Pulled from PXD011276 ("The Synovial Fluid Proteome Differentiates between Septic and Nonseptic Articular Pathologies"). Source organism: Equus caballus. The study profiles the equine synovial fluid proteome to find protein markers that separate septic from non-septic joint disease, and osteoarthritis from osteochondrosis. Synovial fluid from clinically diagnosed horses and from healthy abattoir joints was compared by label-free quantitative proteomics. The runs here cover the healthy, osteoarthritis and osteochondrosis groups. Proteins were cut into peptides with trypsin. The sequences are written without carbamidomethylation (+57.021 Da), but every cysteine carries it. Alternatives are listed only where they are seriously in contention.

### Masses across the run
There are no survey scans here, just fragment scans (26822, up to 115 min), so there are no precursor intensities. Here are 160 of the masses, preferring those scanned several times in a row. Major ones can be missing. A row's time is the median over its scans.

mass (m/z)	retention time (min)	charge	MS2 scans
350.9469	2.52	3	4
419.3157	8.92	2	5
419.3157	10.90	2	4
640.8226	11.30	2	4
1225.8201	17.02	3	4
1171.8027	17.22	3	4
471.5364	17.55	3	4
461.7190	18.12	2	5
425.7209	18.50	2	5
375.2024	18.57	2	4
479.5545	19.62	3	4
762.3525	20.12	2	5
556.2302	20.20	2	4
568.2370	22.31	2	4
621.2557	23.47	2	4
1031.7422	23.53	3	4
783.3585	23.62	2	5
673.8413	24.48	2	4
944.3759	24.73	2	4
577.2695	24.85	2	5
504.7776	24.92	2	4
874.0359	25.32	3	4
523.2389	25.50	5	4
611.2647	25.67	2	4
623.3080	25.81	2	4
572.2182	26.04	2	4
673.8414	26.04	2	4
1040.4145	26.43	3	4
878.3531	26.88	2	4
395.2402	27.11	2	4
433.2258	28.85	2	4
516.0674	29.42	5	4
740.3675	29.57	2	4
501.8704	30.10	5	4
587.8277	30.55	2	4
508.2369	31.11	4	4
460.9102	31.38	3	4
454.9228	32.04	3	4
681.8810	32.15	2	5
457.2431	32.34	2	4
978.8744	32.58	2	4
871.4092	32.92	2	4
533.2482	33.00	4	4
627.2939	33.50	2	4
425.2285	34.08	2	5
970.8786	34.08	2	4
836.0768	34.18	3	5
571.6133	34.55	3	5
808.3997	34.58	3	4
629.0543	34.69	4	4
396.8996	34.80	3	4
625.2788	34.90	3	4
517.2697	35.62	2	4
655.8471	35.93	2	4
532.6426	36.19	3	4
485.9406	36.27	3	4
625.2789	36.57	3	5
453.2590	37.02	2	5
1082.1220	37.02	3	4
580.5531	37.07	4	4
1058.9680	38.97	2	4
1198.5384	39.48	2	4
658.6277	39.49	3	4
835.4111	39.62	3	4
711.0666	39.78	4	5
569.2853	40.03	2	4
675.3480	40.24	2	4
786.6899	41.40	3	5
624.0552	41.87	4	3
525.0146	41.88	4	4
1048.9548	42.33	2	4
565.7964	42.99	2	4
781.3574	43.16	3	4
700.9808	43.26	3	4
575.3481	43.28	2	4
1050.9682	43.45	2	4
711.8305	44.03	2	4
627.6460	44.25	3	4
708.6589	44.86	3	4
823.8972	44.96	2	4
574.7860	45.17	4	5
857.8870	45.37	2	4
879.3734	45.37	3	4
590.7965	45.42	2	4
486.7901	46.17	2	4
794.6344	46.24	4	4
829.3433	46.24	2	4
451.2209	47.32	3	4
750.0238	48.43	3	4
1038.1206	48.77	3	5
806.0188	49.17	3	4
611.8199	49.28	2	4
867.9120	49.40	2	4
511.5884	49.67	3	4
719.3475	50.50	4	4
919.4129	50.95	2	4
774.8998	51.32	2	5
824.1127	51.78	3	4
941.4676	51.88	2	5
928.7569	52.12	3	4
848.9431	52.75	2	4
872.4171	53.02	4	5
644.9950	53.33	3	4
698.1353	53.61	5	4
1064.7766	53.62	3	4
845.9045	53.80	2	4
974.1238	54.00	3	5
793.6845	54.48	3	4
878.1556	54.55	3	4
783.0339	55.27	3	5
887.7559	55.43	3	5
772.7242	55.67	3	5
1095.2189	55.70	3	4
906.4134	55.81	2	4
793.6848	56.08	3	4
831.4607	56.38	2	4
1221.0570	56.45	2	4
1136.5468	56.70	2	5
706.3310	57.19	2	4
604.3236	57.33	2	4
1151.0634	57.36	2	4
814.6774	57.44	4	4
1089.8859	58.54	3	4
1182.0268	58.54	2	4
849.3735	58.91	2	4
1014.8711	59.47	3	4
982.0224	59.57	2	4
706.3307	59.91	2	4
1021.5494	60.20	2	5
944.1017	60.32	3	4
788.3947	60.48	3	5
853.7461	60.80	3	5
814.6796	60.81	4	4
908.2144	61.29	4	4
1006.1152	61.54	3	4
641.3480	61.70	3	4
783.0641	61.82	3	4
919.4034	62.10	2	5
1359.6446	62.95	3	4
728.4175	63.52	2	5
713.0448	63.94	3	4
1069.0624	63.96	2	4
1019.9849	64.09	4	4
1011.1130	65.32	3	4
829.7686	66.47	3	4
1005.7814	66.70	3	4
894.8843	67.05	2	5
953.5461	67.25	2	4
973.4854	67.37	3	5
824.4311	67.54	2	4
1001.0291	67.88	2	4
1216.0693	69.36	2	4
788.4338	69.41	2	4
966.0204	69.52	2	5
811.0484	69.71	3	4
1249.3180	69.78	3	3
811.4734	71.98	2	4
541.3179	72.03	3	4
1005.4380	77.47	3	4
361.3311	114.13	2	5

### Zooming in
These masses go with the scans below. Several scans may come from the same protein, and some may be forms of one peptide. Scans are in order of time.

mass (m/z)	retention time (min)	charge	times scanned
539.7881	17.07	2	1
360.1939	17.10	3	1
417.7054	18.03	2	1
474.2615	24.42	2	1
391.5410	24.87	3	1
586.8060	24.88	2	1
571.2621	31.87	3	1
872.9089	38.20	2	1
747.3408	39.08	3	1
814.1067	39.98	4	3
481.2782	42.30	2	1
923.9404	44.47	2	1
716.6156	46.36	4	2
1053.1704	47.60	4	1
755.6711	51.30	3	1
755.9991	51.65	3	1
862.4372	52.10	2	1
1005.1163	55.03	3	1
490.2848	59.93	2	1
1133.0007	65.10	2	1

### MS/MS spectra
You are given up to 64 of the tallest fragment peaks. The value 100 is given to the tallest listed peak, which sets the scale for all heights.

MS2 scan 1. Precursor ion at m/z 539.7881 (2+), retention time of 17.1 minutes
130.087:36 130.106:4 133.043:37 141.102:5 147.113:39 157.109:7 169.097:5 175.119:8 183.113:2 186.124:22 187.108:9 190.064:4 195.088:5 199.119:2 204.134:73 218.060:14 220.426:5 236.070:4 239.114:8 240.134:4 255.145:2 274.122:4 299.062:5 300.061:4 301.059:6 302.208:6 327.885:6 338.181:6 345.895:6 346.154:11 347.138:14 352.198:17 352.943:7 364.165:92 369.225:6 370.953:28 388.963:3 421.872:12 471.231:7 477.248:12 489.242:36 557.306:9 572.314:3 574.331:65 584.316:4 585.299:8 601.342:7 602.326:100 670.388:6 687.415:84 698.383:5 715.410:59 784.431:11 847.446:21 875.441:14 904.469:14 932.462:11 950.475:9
Likeliest peptide: RSTGSIICGK
Estimated confidence: very strong
Protein: Complement factor H (CFH, F7E3H8)
Peak identities: 147.113 y1; 204.134 y2; 364.165 y3; 477.248 y4; 489.242 b5; 602.326 b6; 715.410 b7; 875.441 b8; 932.462 b9; 130.087 y1-17; 186.124 y2-18; 187.108 y2-17; 346.154 y3-18; 347.138 y3-17; 471.231 b5-18; 584.316 b6-18; 585.299 b6-17; 698.383 b7-17; 574.331 a6; 687.415 a7; 847.446 a8; 904.469 a9; 190.064 int. CG-28; 218.060 int. CG; 274.122 int. IC; 133.043 imm(C(cam))

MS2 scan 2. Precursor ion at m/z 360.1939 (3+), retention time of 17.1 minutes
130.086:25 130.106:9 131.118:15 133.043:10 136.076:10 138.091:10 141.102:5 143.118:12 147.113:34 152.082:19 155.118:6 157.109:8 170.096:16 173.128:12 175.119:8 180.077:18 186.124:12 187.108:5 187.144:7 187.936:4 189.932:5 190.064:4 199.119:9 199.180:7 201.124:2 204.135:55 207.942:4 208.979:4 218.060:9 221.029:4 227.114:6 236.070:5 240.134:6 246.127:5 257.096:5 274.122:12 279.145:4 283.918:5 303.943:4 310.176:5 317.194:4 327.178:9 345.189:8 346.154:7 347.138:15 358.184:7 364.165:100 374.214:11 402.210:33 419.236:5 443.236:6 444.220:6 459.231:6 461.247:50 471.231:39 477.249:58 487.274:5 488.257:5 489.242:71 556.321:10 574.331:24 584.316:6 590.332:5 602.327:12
Same neutral mass as scan 1, in a different charge state and at about the same time. Recurring here: that scan's b5, b6, y1, y2, y3 and y4.
Likeliest peptide: RSTGSIICGK
Estimated confidence: very strong
Protein: Complement factor H (CFH, F7E3H8)
Peak identities: 147.113 y1; 204.135 y2; 364.165 y3; 477.249 y4; 590.332 y5; 345.189 b3; 402.210 b4; 489.242 b5; 602.327 b6; 130.086 y1-17; 186.124 y2-18; 187.108 y2-17; 346.154 y3-18; 347.138 y3-17; 227.114 b2-17; 327.178 b3-18; 471.231 b5-18; 584.316 b6-18; 317.194 a3; 374.214 a4; 461.247 a5; 574.331 a6; 173.128 int. SI-28; 190.064 int. CG-28; 201.124 int. SI; 218.060 int. CG; 246.127 int. IC-28; 274.122 int. IC; 133.043 imm(C(cam))

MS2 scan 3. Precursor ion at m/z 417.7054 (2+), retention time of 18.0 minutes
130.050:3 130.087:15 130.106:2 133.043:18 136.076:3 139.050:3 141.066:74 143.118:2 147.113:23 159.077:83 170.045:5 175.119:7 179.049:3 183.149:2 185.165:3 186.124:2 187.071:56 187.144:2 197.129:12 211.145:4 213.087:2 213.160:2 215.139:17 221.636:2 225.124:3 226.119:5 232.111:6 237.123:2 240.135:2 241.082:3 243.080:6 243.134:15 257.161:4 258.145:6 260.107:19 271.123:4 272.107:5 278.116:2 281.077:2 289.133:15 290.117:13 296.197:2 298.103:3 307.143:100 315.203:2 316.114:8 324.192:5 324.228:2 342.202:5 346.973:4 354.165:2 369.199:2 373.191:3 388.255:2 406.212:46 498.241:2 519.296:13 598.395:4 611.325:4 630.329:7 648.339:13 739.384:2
Likeliest peptide: GEEIVCK
Estimated confidence: very strong
Protein: Complement factor H (CFH, F7E3H8)
Peak identities: 147.113 y1; 307.143 y2; 406.212 y3; 519.296 y4; 648.339 y5; 187.071 b2; 316.114 b3; 130.087 y1-17; 289.133 y2-18; 290.117 y2-17; 630.329 y5-18; 298.103 b3-18; 159.077 a2; 185.165 int. IV-28; 213.160 int. IV; 215.139 int. EI-28; 225.124 int. EI-18; 232.111 int. VC-28; 243.134 int. EI; 260.107 int. VC; 324.192 int. EIV-18; 342.202 int. EIV; 373.191 int. IVC; 133.043 imm(C(cam))

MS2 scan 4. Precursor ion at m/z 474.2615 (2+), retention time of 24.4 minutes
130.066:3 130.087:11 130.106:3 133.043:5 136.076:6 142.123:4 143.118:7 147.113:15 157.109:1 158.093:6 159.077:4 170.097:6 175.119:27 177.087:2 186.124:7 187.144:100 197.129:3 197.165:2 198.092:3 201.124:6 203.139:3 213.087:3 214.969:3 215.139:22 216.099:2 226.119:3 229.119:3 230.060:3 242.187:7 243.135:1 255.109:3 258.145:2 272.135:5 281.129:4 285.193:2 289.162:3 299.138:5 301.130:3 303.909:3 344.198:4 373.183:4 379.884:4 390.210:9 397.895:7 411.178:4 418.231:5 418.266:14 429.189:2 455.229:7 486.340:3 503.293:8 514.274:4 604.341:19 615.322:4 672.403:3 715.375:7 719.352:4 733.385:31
Likeliest peptide: TLETITNR
Estimated confidence: very strong
Protein: Sushi, von Willebrand factor type A, EGF and pentraxin domain-containing protein 1 (SVEP1, F6YUK8)
Peak identities: 175.119 y1; 289.162 y2; 390.210 y3; 503.293 y4; 604.341 y5; 733.385 y6; 215.139 b2; 157.109 y1-18; 158.093 y1-17; 272.135 y2-17; 373.183 y3-17; 715.375 y6-18; 197.129 b2-18; 187.144 a2; 216.099 int. TN; 243.135 int. LE

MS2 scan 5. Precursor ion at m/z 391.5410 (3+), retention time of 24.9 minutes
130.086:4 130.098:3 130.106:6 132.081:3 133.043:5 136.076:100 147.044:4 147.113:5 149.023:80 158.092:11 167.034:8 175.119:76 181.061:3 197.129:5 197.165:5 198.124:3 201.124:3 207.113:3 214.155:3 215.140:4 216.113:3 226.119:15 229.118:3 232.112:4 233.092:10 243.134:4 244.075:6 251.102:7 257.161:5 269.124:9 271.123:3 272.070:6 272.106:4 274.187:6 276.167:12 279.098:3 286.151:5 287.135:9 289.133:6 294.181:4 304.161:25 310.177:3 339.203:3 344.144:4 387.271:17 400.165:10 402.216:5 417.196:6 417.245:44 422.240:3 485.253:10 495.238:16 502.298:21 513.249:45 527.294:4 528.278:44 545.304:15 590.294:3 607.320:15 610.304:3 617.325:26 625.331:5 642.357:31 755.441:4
Likeliest peptide: ECKIPQIER
Estimated confidence: very strong
Protein: Complement factor H (CFH, F7E3H8)
Peak identities: 175.119 y1; 304.161 y2; 417.245 y3; 545.304 y4; 642.357 y5; 755.441 y6; 158.092 y1-17; 286.151 y2-18; 287.135 y2-17; 527.294 y4-18; 528.278 y4-17; 625.331 y5-17; 272.070 b2-18; 400.165 b3-18; 513.249 b4-18; 610.304 b5-18; 198.124 int. PQ-28; 215.140 int. IE-28; 226.119 int. PQ; 243.134 int. IE; 289.133 int. CK; 339.203 int. IPQ; 402.216 int. CKI; 133.043 imm(C(cam))

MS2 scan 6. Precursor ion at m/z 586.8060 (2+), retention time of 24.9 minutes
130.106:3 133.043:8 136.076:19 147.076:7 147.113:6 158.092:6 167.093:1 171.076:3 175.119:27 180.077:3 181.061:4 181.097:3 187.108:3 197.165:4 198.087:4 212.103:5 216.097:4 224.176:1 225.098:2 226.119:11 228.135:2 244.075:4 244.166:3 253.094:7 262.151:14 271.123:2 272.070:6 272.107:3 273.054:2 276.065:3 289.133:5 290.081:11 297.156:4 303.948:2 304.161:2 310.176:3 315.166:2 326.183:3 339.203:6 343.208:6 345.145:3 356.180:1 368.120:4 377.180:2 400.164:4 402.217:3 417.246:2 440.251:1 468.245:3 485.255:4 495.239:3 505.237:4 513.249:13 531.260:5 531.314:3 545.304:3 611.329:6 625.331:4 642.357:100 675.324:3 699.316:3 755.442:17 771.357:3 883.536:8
The same neutral mass as scan 5, in a different charge state and at about the same time. Recurring here: scan 5's y1, y2, y3, y4, y5 and y6.
Likeliest peptide: ECKIPQIER
Estimated confidence: strong
Protein: Complement factor H (CFH, F7E3H8)
Peak identities: 175.119 y1; 304.161 y2; 417.246 y3; 545.304 y4; 642.357 y5; 755.442 y6; 883.536 y7; 290.081 b2; 531.260 b4; 158.092 y1-17; 625.331 y5-17; 272.070 b2-18; 400.164 b3-18; 513.249 b4-18; 226.119 int. PQ; 289.133 int. CK; 339.203 int. IPQ; 402.217 int. CKI; 468.245 int. PQIE; 133.043 imm(C(cam))

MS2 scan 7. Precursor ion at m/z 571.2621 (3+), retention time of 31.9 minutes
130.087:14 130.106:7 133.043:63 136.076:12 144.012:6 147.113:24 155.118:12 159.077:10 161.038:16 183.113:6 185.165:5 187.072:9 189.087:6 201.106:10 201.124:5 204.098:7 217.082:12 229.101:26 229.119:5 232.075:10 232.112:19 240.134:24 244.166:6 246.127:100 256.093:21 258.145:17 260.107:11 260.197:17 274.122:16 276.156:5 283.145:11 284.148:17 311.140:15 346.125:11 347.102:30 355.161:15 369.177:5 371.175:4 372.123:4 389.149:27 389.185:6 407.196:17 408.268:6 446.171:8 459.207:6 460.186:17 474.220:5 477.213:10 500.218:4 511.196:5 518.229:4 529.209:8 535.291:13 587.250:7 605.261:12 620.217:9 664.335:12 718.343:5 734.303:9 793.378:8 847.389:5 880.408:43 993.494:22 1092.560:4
Likeliest peptide: CLDACVISEEKMEK
Estimated confidence: very strong
Protein: Complement factor H (CFH, F7E3H8)
Peak identities: 147.113 y1; 276.156 y2; 407.196 y3; 535.291 y4; 664.335 y5; 793.378 y6; 880.408 y7; 993.494 y8; 1092.560 y9; 274.122 b2; 389.149 b3; 460.186 b4; 620.217 b5; 130.087 y1-17; 258.145 y2-18; 389.185 y3-18; 133.043 a1; 246.127 a2; 159.077 int. DA-28; 183.113 int. IS-18; 187.072 int. DA; 189.087 int. SE-28; 201.124 int. IS; 217.082 int. SE; 229.119 int. LD; 232.075 int. AC; 232.112 int. CV-28; 260.107 int. CV; 346.125 int. SEE; 347.102 int. DAC; 446.171 int. DACV; 459.207 int. ISEE; 474.220 int. SEEK; 518.229 int. EEKM

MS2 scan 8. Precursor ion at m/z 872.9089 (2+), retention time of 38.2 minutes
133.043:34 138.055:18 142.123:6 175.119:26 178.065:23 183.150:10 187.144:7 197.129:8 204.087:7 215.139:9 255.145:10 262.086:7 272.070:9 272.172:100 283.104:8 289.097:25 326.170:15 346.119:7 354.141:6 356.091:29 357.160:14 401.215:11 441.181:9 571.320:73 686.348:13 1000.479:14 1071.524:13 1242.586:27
Likeliest peptide: LTCQGNAQWDGLEPR
Estimated confidence: very strong
Protein: Sushi, von Willebrand factor type A, EGF and pentraxin domain-containing protein 1 (SVEP1, F6YUK8)
Peak identities: 175.119 y1; 272.172 y2; 401.215 y3; 571.320 y5; 686.348 y6; 1000.479 y8; 1071.524 y9; 1242.586 y11; 215.139 b2; 255.145 y2-17; 197.129 b2-18; 357.160 b3-18; 187.144 a2; 262.086 int. TC; 289.097 int. CQ; 346.119 int. CQG; 133.043 imm(C(cam))

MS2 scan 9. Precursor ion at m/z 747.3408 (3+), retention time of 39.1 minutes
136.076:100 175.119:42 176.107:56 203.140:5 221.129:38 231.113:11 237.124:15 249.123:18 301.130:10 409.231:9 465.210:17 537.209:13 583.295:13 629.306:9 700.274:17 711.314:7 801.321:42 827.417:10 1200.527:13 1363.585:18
Likeliest peptide: FTYTNLHYGQTITYSCDR
Estimated confidence: strong
Protein: Sushi, von Willebrand factor type A, EGF and pentraxin domain-containing protein 1 (SVEP1, F6YUK8)
Peak identities: 175.119 y1; 537.209 y4; 700.274 y5; 801.321 y6; 1200.527 y10; 1363.585 y11; 249.123 b2; 231.113 b2-18; 221.129 a2; 301.130 int. HY; 136.076 imm(Y)

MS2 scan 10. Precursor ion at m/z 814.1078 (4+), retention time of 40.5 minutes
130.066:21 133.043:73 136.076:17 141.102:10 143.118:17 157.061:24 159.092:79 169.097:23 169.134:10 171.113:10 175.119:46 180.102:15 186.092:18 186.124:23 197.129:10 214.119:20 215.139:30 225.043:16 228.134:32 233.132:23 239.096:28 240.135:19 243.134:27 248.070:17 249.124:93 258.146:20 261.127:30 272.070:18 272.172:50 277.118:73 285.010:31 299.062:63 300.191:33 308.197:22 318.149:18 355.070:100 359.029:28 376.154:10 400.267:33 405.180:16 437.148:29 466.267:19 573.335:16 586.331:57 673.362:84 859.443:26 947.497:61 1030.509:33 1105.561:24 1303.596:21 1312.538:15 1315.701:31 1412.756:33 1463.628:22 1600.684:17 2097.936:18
Likeliest peptide: FECSSGLM[+15.9949]LDGPTEIHCSADGNWSGEKPR
Estimated confidence: strong
Protein: Complement factor H (CFH, F7E3H8)
Peak identities: 175.119 y1; 272.172 y2; 400.267 y3; 586.331 y5; 673.362 y6; 859.443 y7; 1030.509 y9; 1303.596 y12; 1463.628 y13; 1600.684 y14; 2097.936 y19; 277.118 b2; 437.148 b3; 249.124 a2; 240.135 int. SGL-18; 258.146 int. SGL; 318.149 int. GLM[+15.9949]; 376.154 int. M[+15.9949]LD; 405.180 int. SGLM[+15.9949]; 133.043 imm(C(cam)); 159.092 imm(W)

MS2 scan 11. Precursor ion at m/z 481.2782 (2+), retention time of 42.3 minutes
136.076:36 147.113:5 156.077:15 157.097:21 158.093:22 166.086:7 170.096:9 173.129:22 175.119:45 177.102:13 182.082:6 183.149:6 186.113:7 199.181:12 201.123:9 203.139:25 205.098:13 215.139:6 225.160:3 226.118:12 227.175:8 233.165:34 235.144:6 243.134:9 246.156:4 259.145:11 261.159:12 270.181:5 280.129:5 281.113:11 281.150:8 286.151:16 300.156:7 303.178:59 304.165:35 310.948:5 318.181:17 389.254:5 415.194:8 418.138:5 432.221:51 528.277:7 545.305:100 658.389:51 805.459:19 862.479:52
Likeliest peptide: VGFLLEGAR
Estimated confidence: very strong
Protein: Sushi, von Willebrand factor type A, EGF and pentraxin domain-containing protein 1 (SVEP1, F6YUK8)
Peak identities: 175.119 y1; 246.156 y2; 303.178 y3; 432.221 y4; 545.305 y5; 658.389 y6; 805.459 y7; 862.479 y8; 157.097 b2; 304.165 b3; 158.093 y1-17; 415.194 y4-17; 528.277 y5-17; 177.102 int. GF-28; 199.181 int. LL-28; 205.098 int. GF; 215.139 int. LE-28; 227.175 int. LL; 233.165 int. FL-28; 243.134 int. LE; 261.159 int. FL; 300.156 int. LEG; 318.181 int. GFL

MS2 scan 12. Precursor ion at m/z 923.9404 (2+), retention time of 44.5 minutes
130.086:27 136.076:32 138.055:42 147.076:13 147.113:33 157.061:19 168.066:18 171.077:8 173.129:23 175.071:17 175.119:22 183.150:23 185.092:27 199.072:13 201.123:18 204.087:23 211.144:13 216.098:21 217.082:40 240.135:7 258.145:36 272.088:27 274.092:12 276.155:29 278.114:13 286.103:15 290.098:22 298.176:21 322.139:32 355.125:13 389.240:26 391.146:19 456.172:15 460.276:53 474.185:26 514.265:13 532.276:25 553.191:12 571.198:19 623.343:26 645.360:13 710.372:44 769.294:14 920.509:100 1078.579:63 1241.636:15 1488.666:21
Likeliest peptide: SSDTTNYGTPISYALEK
Estimated confidence: very strong
Protein: Sushi, von Willebrand factor type A, EGF and pentraxin domain-containing protein 1 (SVEP1, F6YUK8)
Peak identities: 147.113 y1; 276.155 y2; 389.240 y3; 460.276 y4; 623.343 y5; 710.372 y6; 920.509 y8; 1078.579 y10; 1241.636 y11; 175.071 b2; 290.098 b3; 391.146 b4; 769.294 b7; 130.086 y1-17; 258.145 y2-18; 157.061 b2-18; 272.088 b3-18; 474.185 b5-18; 147.076 a2; 173.129 int. IS-28; 183.150 int. PI-28; 199.072 int. DT-18; 201.123 int. IS; 211.144 int. PI; 216.098 int. TN; 217.082 int. DT; 278.114 int. NY; 298.176 int. PIS; 322.139 int. YGT; 532.276 int. PISYA; 645.360 int. PISYAL; 136.076 imm(Y)

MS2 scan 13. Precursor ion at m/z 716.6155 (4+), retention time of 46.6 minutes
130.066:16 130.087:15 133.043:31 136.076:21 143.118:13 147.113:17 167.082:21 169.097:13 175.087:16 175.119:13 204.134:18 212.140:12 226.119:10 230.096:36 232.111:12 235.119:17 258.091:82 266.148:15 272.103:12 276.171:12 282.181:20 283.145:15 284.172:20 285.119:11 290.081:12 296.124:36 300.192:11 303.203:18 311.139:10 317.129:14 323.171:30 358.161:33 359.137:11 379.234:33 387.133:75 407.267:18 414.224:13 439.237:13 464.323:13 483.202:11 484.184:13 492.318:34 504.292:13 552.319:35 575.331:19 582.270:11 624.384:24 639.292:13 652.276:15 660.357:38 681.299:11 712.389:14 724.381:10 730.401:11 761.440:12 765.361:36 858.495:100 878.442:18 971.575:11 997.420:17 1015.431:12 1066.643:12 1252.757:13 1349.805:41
Likeliest peptide: W[+15.9949]SSPPQCVGIPCEPPALIPHGVLAHK
Estimated confidence: weak
Protein: Complement factor H (CFH, F7E3H8), if the peptide is right
Peak identities: 147.113 y1; 284.172 y2; 624.384 y6; 761.440 y7; 858.495 y8; 971.575 y9; 1252.757 y12; 1349.805 y13; 1015.431 b9; 130.087 y1-17; 272.103 b2-18; 359.137 b3-18; 681.299 b6-18; 997.420 b9-18; 175.087 a1; 266.148 int. PPA; 282.181 int. PAL; 317.129 int. CVG; 323.171 int. PPQ; 379.234 int. PPAL; 387.133 int. PCE; 483.202 int. PPQC; 484.184 int. PCEP; 492.318 int. PPALI; 504.292 int. PHGVL; 575.331 int. PHGVLA; 582.270 int. PPQCV; 639.292 int. PPQCVG; 652.276 int. PCEPPA; 133.043 imm(C(cam))

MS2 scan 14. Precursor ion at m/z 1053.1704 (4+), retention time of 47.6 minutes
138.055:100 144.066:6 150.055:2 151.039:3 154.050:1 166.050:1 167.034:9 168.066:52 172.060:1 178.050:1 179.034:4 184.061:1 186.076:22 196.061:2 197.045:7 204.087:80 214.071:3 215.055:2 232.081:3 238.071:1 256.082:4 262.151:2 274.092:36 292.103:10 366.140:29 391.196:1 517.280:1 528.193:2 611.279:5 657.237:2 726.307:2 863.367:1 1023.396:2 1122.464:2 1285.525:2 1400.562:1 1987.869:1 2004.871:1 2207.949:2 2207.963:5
Likeliest peptide: LN[+2204.7724]YTLDYVCHDGYESR
Estimated confidence: strong
Protein: Complement factor H (CFH, F7E3H8)
Peak identities: 262.151 y2; 611.279 y5; 726.307 y6; 863.367 y7; 1023.396 y8; 1122.464 y9; 1285.525 y10; 1400.562 y11; 391.196 b3; 138.055 HexNAc fragment; 144.066 HexNAc fragment; 168.066 HexNAc-2H2O; 186.076 HexNAc-H2O; 204.087 HexNAc; 274.092 NeuAc-H2O; 292.103 NeuAc; 366.140 HexHexNAc; 528.193 Hex2HexNAc; 657.237 HexHexNAcNeuAc; 2004.871 Y0; 2207.949 Y1

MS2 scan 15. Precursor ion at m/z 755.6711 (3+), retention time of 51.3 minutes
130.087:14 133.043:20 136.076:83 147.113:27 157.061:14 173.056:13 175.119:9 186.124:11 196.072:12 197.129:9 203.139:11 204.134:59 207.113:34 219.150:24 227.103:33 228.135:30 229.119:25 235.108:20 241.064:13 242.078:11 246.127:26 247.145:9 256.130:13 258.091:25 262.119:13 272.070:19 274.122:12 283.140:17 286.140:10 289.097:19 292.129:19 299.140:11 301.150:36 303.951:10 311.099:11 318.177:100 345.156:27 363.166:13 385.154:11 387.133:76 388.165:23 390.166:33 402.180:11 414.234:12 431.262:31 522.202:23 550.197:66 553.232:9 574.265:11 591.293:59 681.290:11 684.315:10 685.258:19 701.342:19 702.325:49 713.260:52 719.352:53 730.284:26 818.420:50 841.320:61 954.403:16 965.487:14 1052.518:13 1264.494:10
Likeliest peptide: CPEYYQLDGSSFVQCINGK
Estimated confidence: very strong
Protein: Complement factor H (CFH, F7E3H8)
Peak identities: 147.113 y1; 204.134 y2; 318.177 y3; 431.262 y4; 591.293 y5; 719.352 y6; 818.420 y7; 965.487 y8; 1052.518 y9; 258.091 b2; 387.133 b3; 550.197 b4; 713.260 b5; 841.320 b6; 954.403 b7; 130.087 y1-17; 186.124 y2-18; 301.150 y3-17; 414.234 y4-17; 574.265 y5-17; 702.325 y6-17; 133.043 a1; 522.202 a4; 173.056 int. DG; 207.113 int. SF-28; 219.150 int. FV-28; 227.103 int. PE; 228.135 int. VQ; 229.119 int. LD; 235.108 int. SF; 246.127 int. CI-28; 247.145 int. FV; 274.122 int. CI; 286.140 int. LDG; 289.097 int. QC; 292.129 int. YQ; 388.165 int. VQC; 390.166 int. PEY; 402.180 int. QCI; 553.232 int. PEYY; 681.290 int. PEYYQ; 136.076 imm(Y)

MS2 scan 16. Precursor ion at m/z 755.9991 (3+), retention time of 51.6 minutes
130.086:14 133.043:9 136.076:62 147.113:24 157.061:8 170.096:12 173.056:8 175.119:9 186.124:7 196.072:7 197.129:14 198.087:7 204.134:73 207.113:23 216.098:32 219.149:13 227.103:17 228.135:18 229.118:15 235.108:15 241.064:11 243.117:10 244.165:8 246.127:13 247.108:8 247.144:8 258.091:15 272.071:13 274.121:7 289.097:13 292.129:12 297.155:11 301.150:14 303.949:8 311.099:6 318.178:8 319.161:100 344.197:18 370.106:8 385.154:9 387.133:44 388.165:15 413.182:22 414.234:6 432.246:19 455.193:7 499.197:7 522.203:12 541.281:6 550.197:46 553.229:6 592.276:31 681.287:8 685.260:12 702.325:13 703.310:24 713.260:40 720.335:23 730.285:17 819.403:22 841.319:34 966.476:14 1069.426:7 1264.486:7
Against scan 15, this peptide measures about 0.98 Da heavier. The peaks in common include that scan's b2, b3, b4, b5, b6, y1 and y2. Moved by the same mass: scan 15's y3 to 319.161, y4 to 432.246, y5 to 592.276, y6 to 720.335, y7 to 819.403.
Likeliest peptide: CPEYYQLDGSSFVQCIN[+0.9840]GK
Estimated confidence: very strong
Protein: Complement factor H (CFH, F7E3H8)
Peak identities: 147.113 y1; 204.134 y2; 319.161 y3; 432.246 y4; 592.276 y5; 720.335 y6; 819.403 y7; 966.476 y8; 258.091 b2; 387.133 b3; 550.197 b4; 713.260 b5; 841.319 b6; 1069.426 b8; 130.086 y1-17; 186.124 y2-18; 301.150 y3-18; 414.234 y4-18; 703.310 y6-17; 133.043 a1; 522.203 a4; 685.260 a5; 173.056 int. DG; 207.113 int. SF-28; 219.149 int. FV-28; 227.103 int. PE; 228.135 int. VQ; 229.118 int. LD; 235.108 int. SF; 246.127 int. CI-28; 247.144 int. FV; 274.121 int. CI; 289.097 int. QC; 292.129 int. YQ; 388.165 int. VQC; 455.193 int. YYQ; 553.229 int. PEYY; 681.287 int. PEYYQ; 136.076 imm(Y)

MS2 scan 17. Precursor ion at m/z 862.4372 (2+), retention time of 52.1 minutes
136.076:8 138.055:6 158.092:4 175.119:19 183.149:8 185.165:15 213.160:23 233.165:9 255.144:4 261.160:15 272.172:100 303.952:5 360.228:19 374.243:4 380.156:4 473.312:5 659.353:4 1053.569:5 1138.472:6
Likeliest peptide: VIFLITDGYSNGGDPR
Estimated confidence: strong
Protein: Sushi, von Willebrand factor type A, EGF and pentraxin domain-containing protein 1 (SVEP1, F6YUK8)
Peak identities: 175.119 y1; 272.172 y2; 1138.472 y11; 213.160 b2; 360.228 b3; 473.312 b4; 158.092 y1-17; 255.144 y2-17; 185.165 a2; 233.165 int. IF-28; 261.160 int. IF; 374.243 int. IFL; 136.076 imm(Y)

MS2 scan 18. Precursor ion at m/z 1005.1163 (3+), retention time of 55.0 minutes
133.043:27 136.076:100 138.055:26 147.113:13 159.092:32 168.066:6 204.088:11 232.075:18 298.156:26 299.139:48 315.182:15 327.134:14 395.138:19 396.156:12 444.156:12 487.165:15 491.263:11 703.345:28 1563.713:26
Likeliest peptide: YYCAYEDGIWKPPYSTEWPDCAIK at M+1
Estimated confidence: strong
Protein: Sushi, von Willebrand factor type A, EGF and pentraxin domain-containing protein 1 (SVEP1, F6YUK8)
Peak identities: 147.113 y1; 491.263 y4; 703.345 y6; 1563.713 y13; 327.134 b2; 487.165 b3; 299.139 a2; 232.075 int. CA; 315.182 int. WK; 395.138 int. YCA; 444.156 int. PDCA; 133.043 imm(C(cam)); 136.076 imm(Y); 159.092 imm(W)

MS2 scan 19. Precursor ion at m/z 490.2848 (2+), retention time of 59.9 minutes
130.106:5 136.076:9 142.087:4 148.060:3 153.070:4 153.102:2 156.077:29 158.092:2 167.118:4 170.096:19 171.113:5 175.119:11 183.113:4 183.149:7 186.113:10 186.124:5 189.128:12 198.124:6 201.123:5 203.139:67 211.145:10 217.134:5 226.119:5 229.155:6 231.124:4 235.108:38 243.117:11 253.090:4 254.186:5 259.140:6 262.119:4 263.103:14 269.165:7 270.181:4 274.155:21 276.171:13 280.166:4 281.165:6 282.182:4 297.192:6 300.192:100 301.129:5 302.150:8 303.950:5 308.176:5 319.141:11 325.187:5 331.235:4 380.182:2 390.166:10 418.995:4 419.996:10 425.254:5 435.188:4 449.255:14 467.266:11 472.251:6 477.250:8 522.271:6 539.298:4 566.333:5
Likeliest peptide: unknown

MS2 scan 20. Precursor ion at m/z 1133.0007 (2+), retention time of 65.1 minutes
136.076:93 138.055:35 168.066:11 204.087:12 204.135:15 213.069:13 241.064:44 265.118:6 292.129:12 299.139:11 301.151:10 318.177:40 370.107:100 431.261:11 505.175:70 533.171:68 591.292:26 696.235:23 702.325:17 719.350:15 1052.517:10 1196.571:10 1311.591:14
Same neutral mass as scan 15, at another charge, but 14 min later. Recurring here: scan 15's y2, y3, y4, y5, y6 and y9.
Likeliest peptide: CPEYYQLDGSSFVQCINGK
Estimated confidence: strong
Protein: Complement factor H (CFH, F7E3H8)
Peak identities: 204.135 y2; 318.177 y3; 431.261 y4; 591.292 y5; 719.350 y6; 1052.517 y9; 1196.571 y11; 1311.591 y12; 301.151 y3-17; 702.325 y6-17; 136.076 imm(Y)

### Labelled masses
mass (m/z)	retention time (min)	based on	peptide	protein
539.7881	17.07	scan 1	RSTGSIICGK	CFH
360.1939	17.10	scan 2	RSTGSIICGK	CFH
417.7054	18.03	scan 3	GEEIVCK	CFH
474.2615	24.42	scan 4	TLETITNR	SVEP1
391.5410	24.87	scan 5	ECKIPQIER	CFH
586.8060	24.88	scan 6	ECKIPQIER	CFH
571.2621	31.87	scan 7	CLDACVISEEKMEK	CFH
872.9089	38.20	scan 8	LTCQGNAQWDGLEPR	SVEP1
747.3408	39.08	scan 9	FTYTNLHYGQTITYSCDR	SVEP1
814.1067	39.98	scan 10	FECSSGLM[+15.9949]LDGPTEIHCSADGNWSGEKPR	CFH
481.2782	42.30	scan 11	VGFLLEGAR	SVEP1
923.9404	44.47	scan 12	SSDTTNYGTPISYALEK	SVEP1
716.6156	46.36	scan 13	W[+15.9949]SSPPQCVGIPCEPPALIPHGVLAHK (only a guess)	CFH, if the peptide is right
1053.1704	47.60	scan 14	LN[+2204.7724]YTLDYVCHDGYESR	CFH
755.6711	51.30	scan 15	CPEYYQLDGSSFVQCINGK	CFH
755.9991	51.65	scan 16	CPEYYQLDGSSFVQCIN[+0.9840]GK	CFH
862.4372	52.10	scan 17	VIFLITDGYSNGGDPR	SVEP1
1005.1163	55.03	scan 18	YYCAYEDGIWKPPYSTEWPDCAIK at M+1	SVEP1
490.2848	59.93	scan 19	unknown	-
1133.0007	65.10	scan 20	CPEYYQLDGSSFVQCINGK	CFH

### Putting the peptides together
- Scans 1, 2, 3, 5, 6, 7, 10, 14, 15, 16 and 20: 7 peptides of Complement factor H (CFH, F7E3H8). These scans cover residues 184-212, 536-551, 554-563, 576-584, 854-860, 1032-1050 and 1118-1131 of its 1192 residues. Scan 13 may belong here too.
- Scans 4, 8, 9, 11, 12, 17 and 18: 7 peptides of Sushi, von Willebrand factor type A, EGF and pentraxin domain-containing protein 1 (SVEP1, F6YUK8). These scans cover residues 190-205, 478-492, 767-790, 944-951, 1458-1474, 2508-2525 and 2860-2868 of its 3570 residues.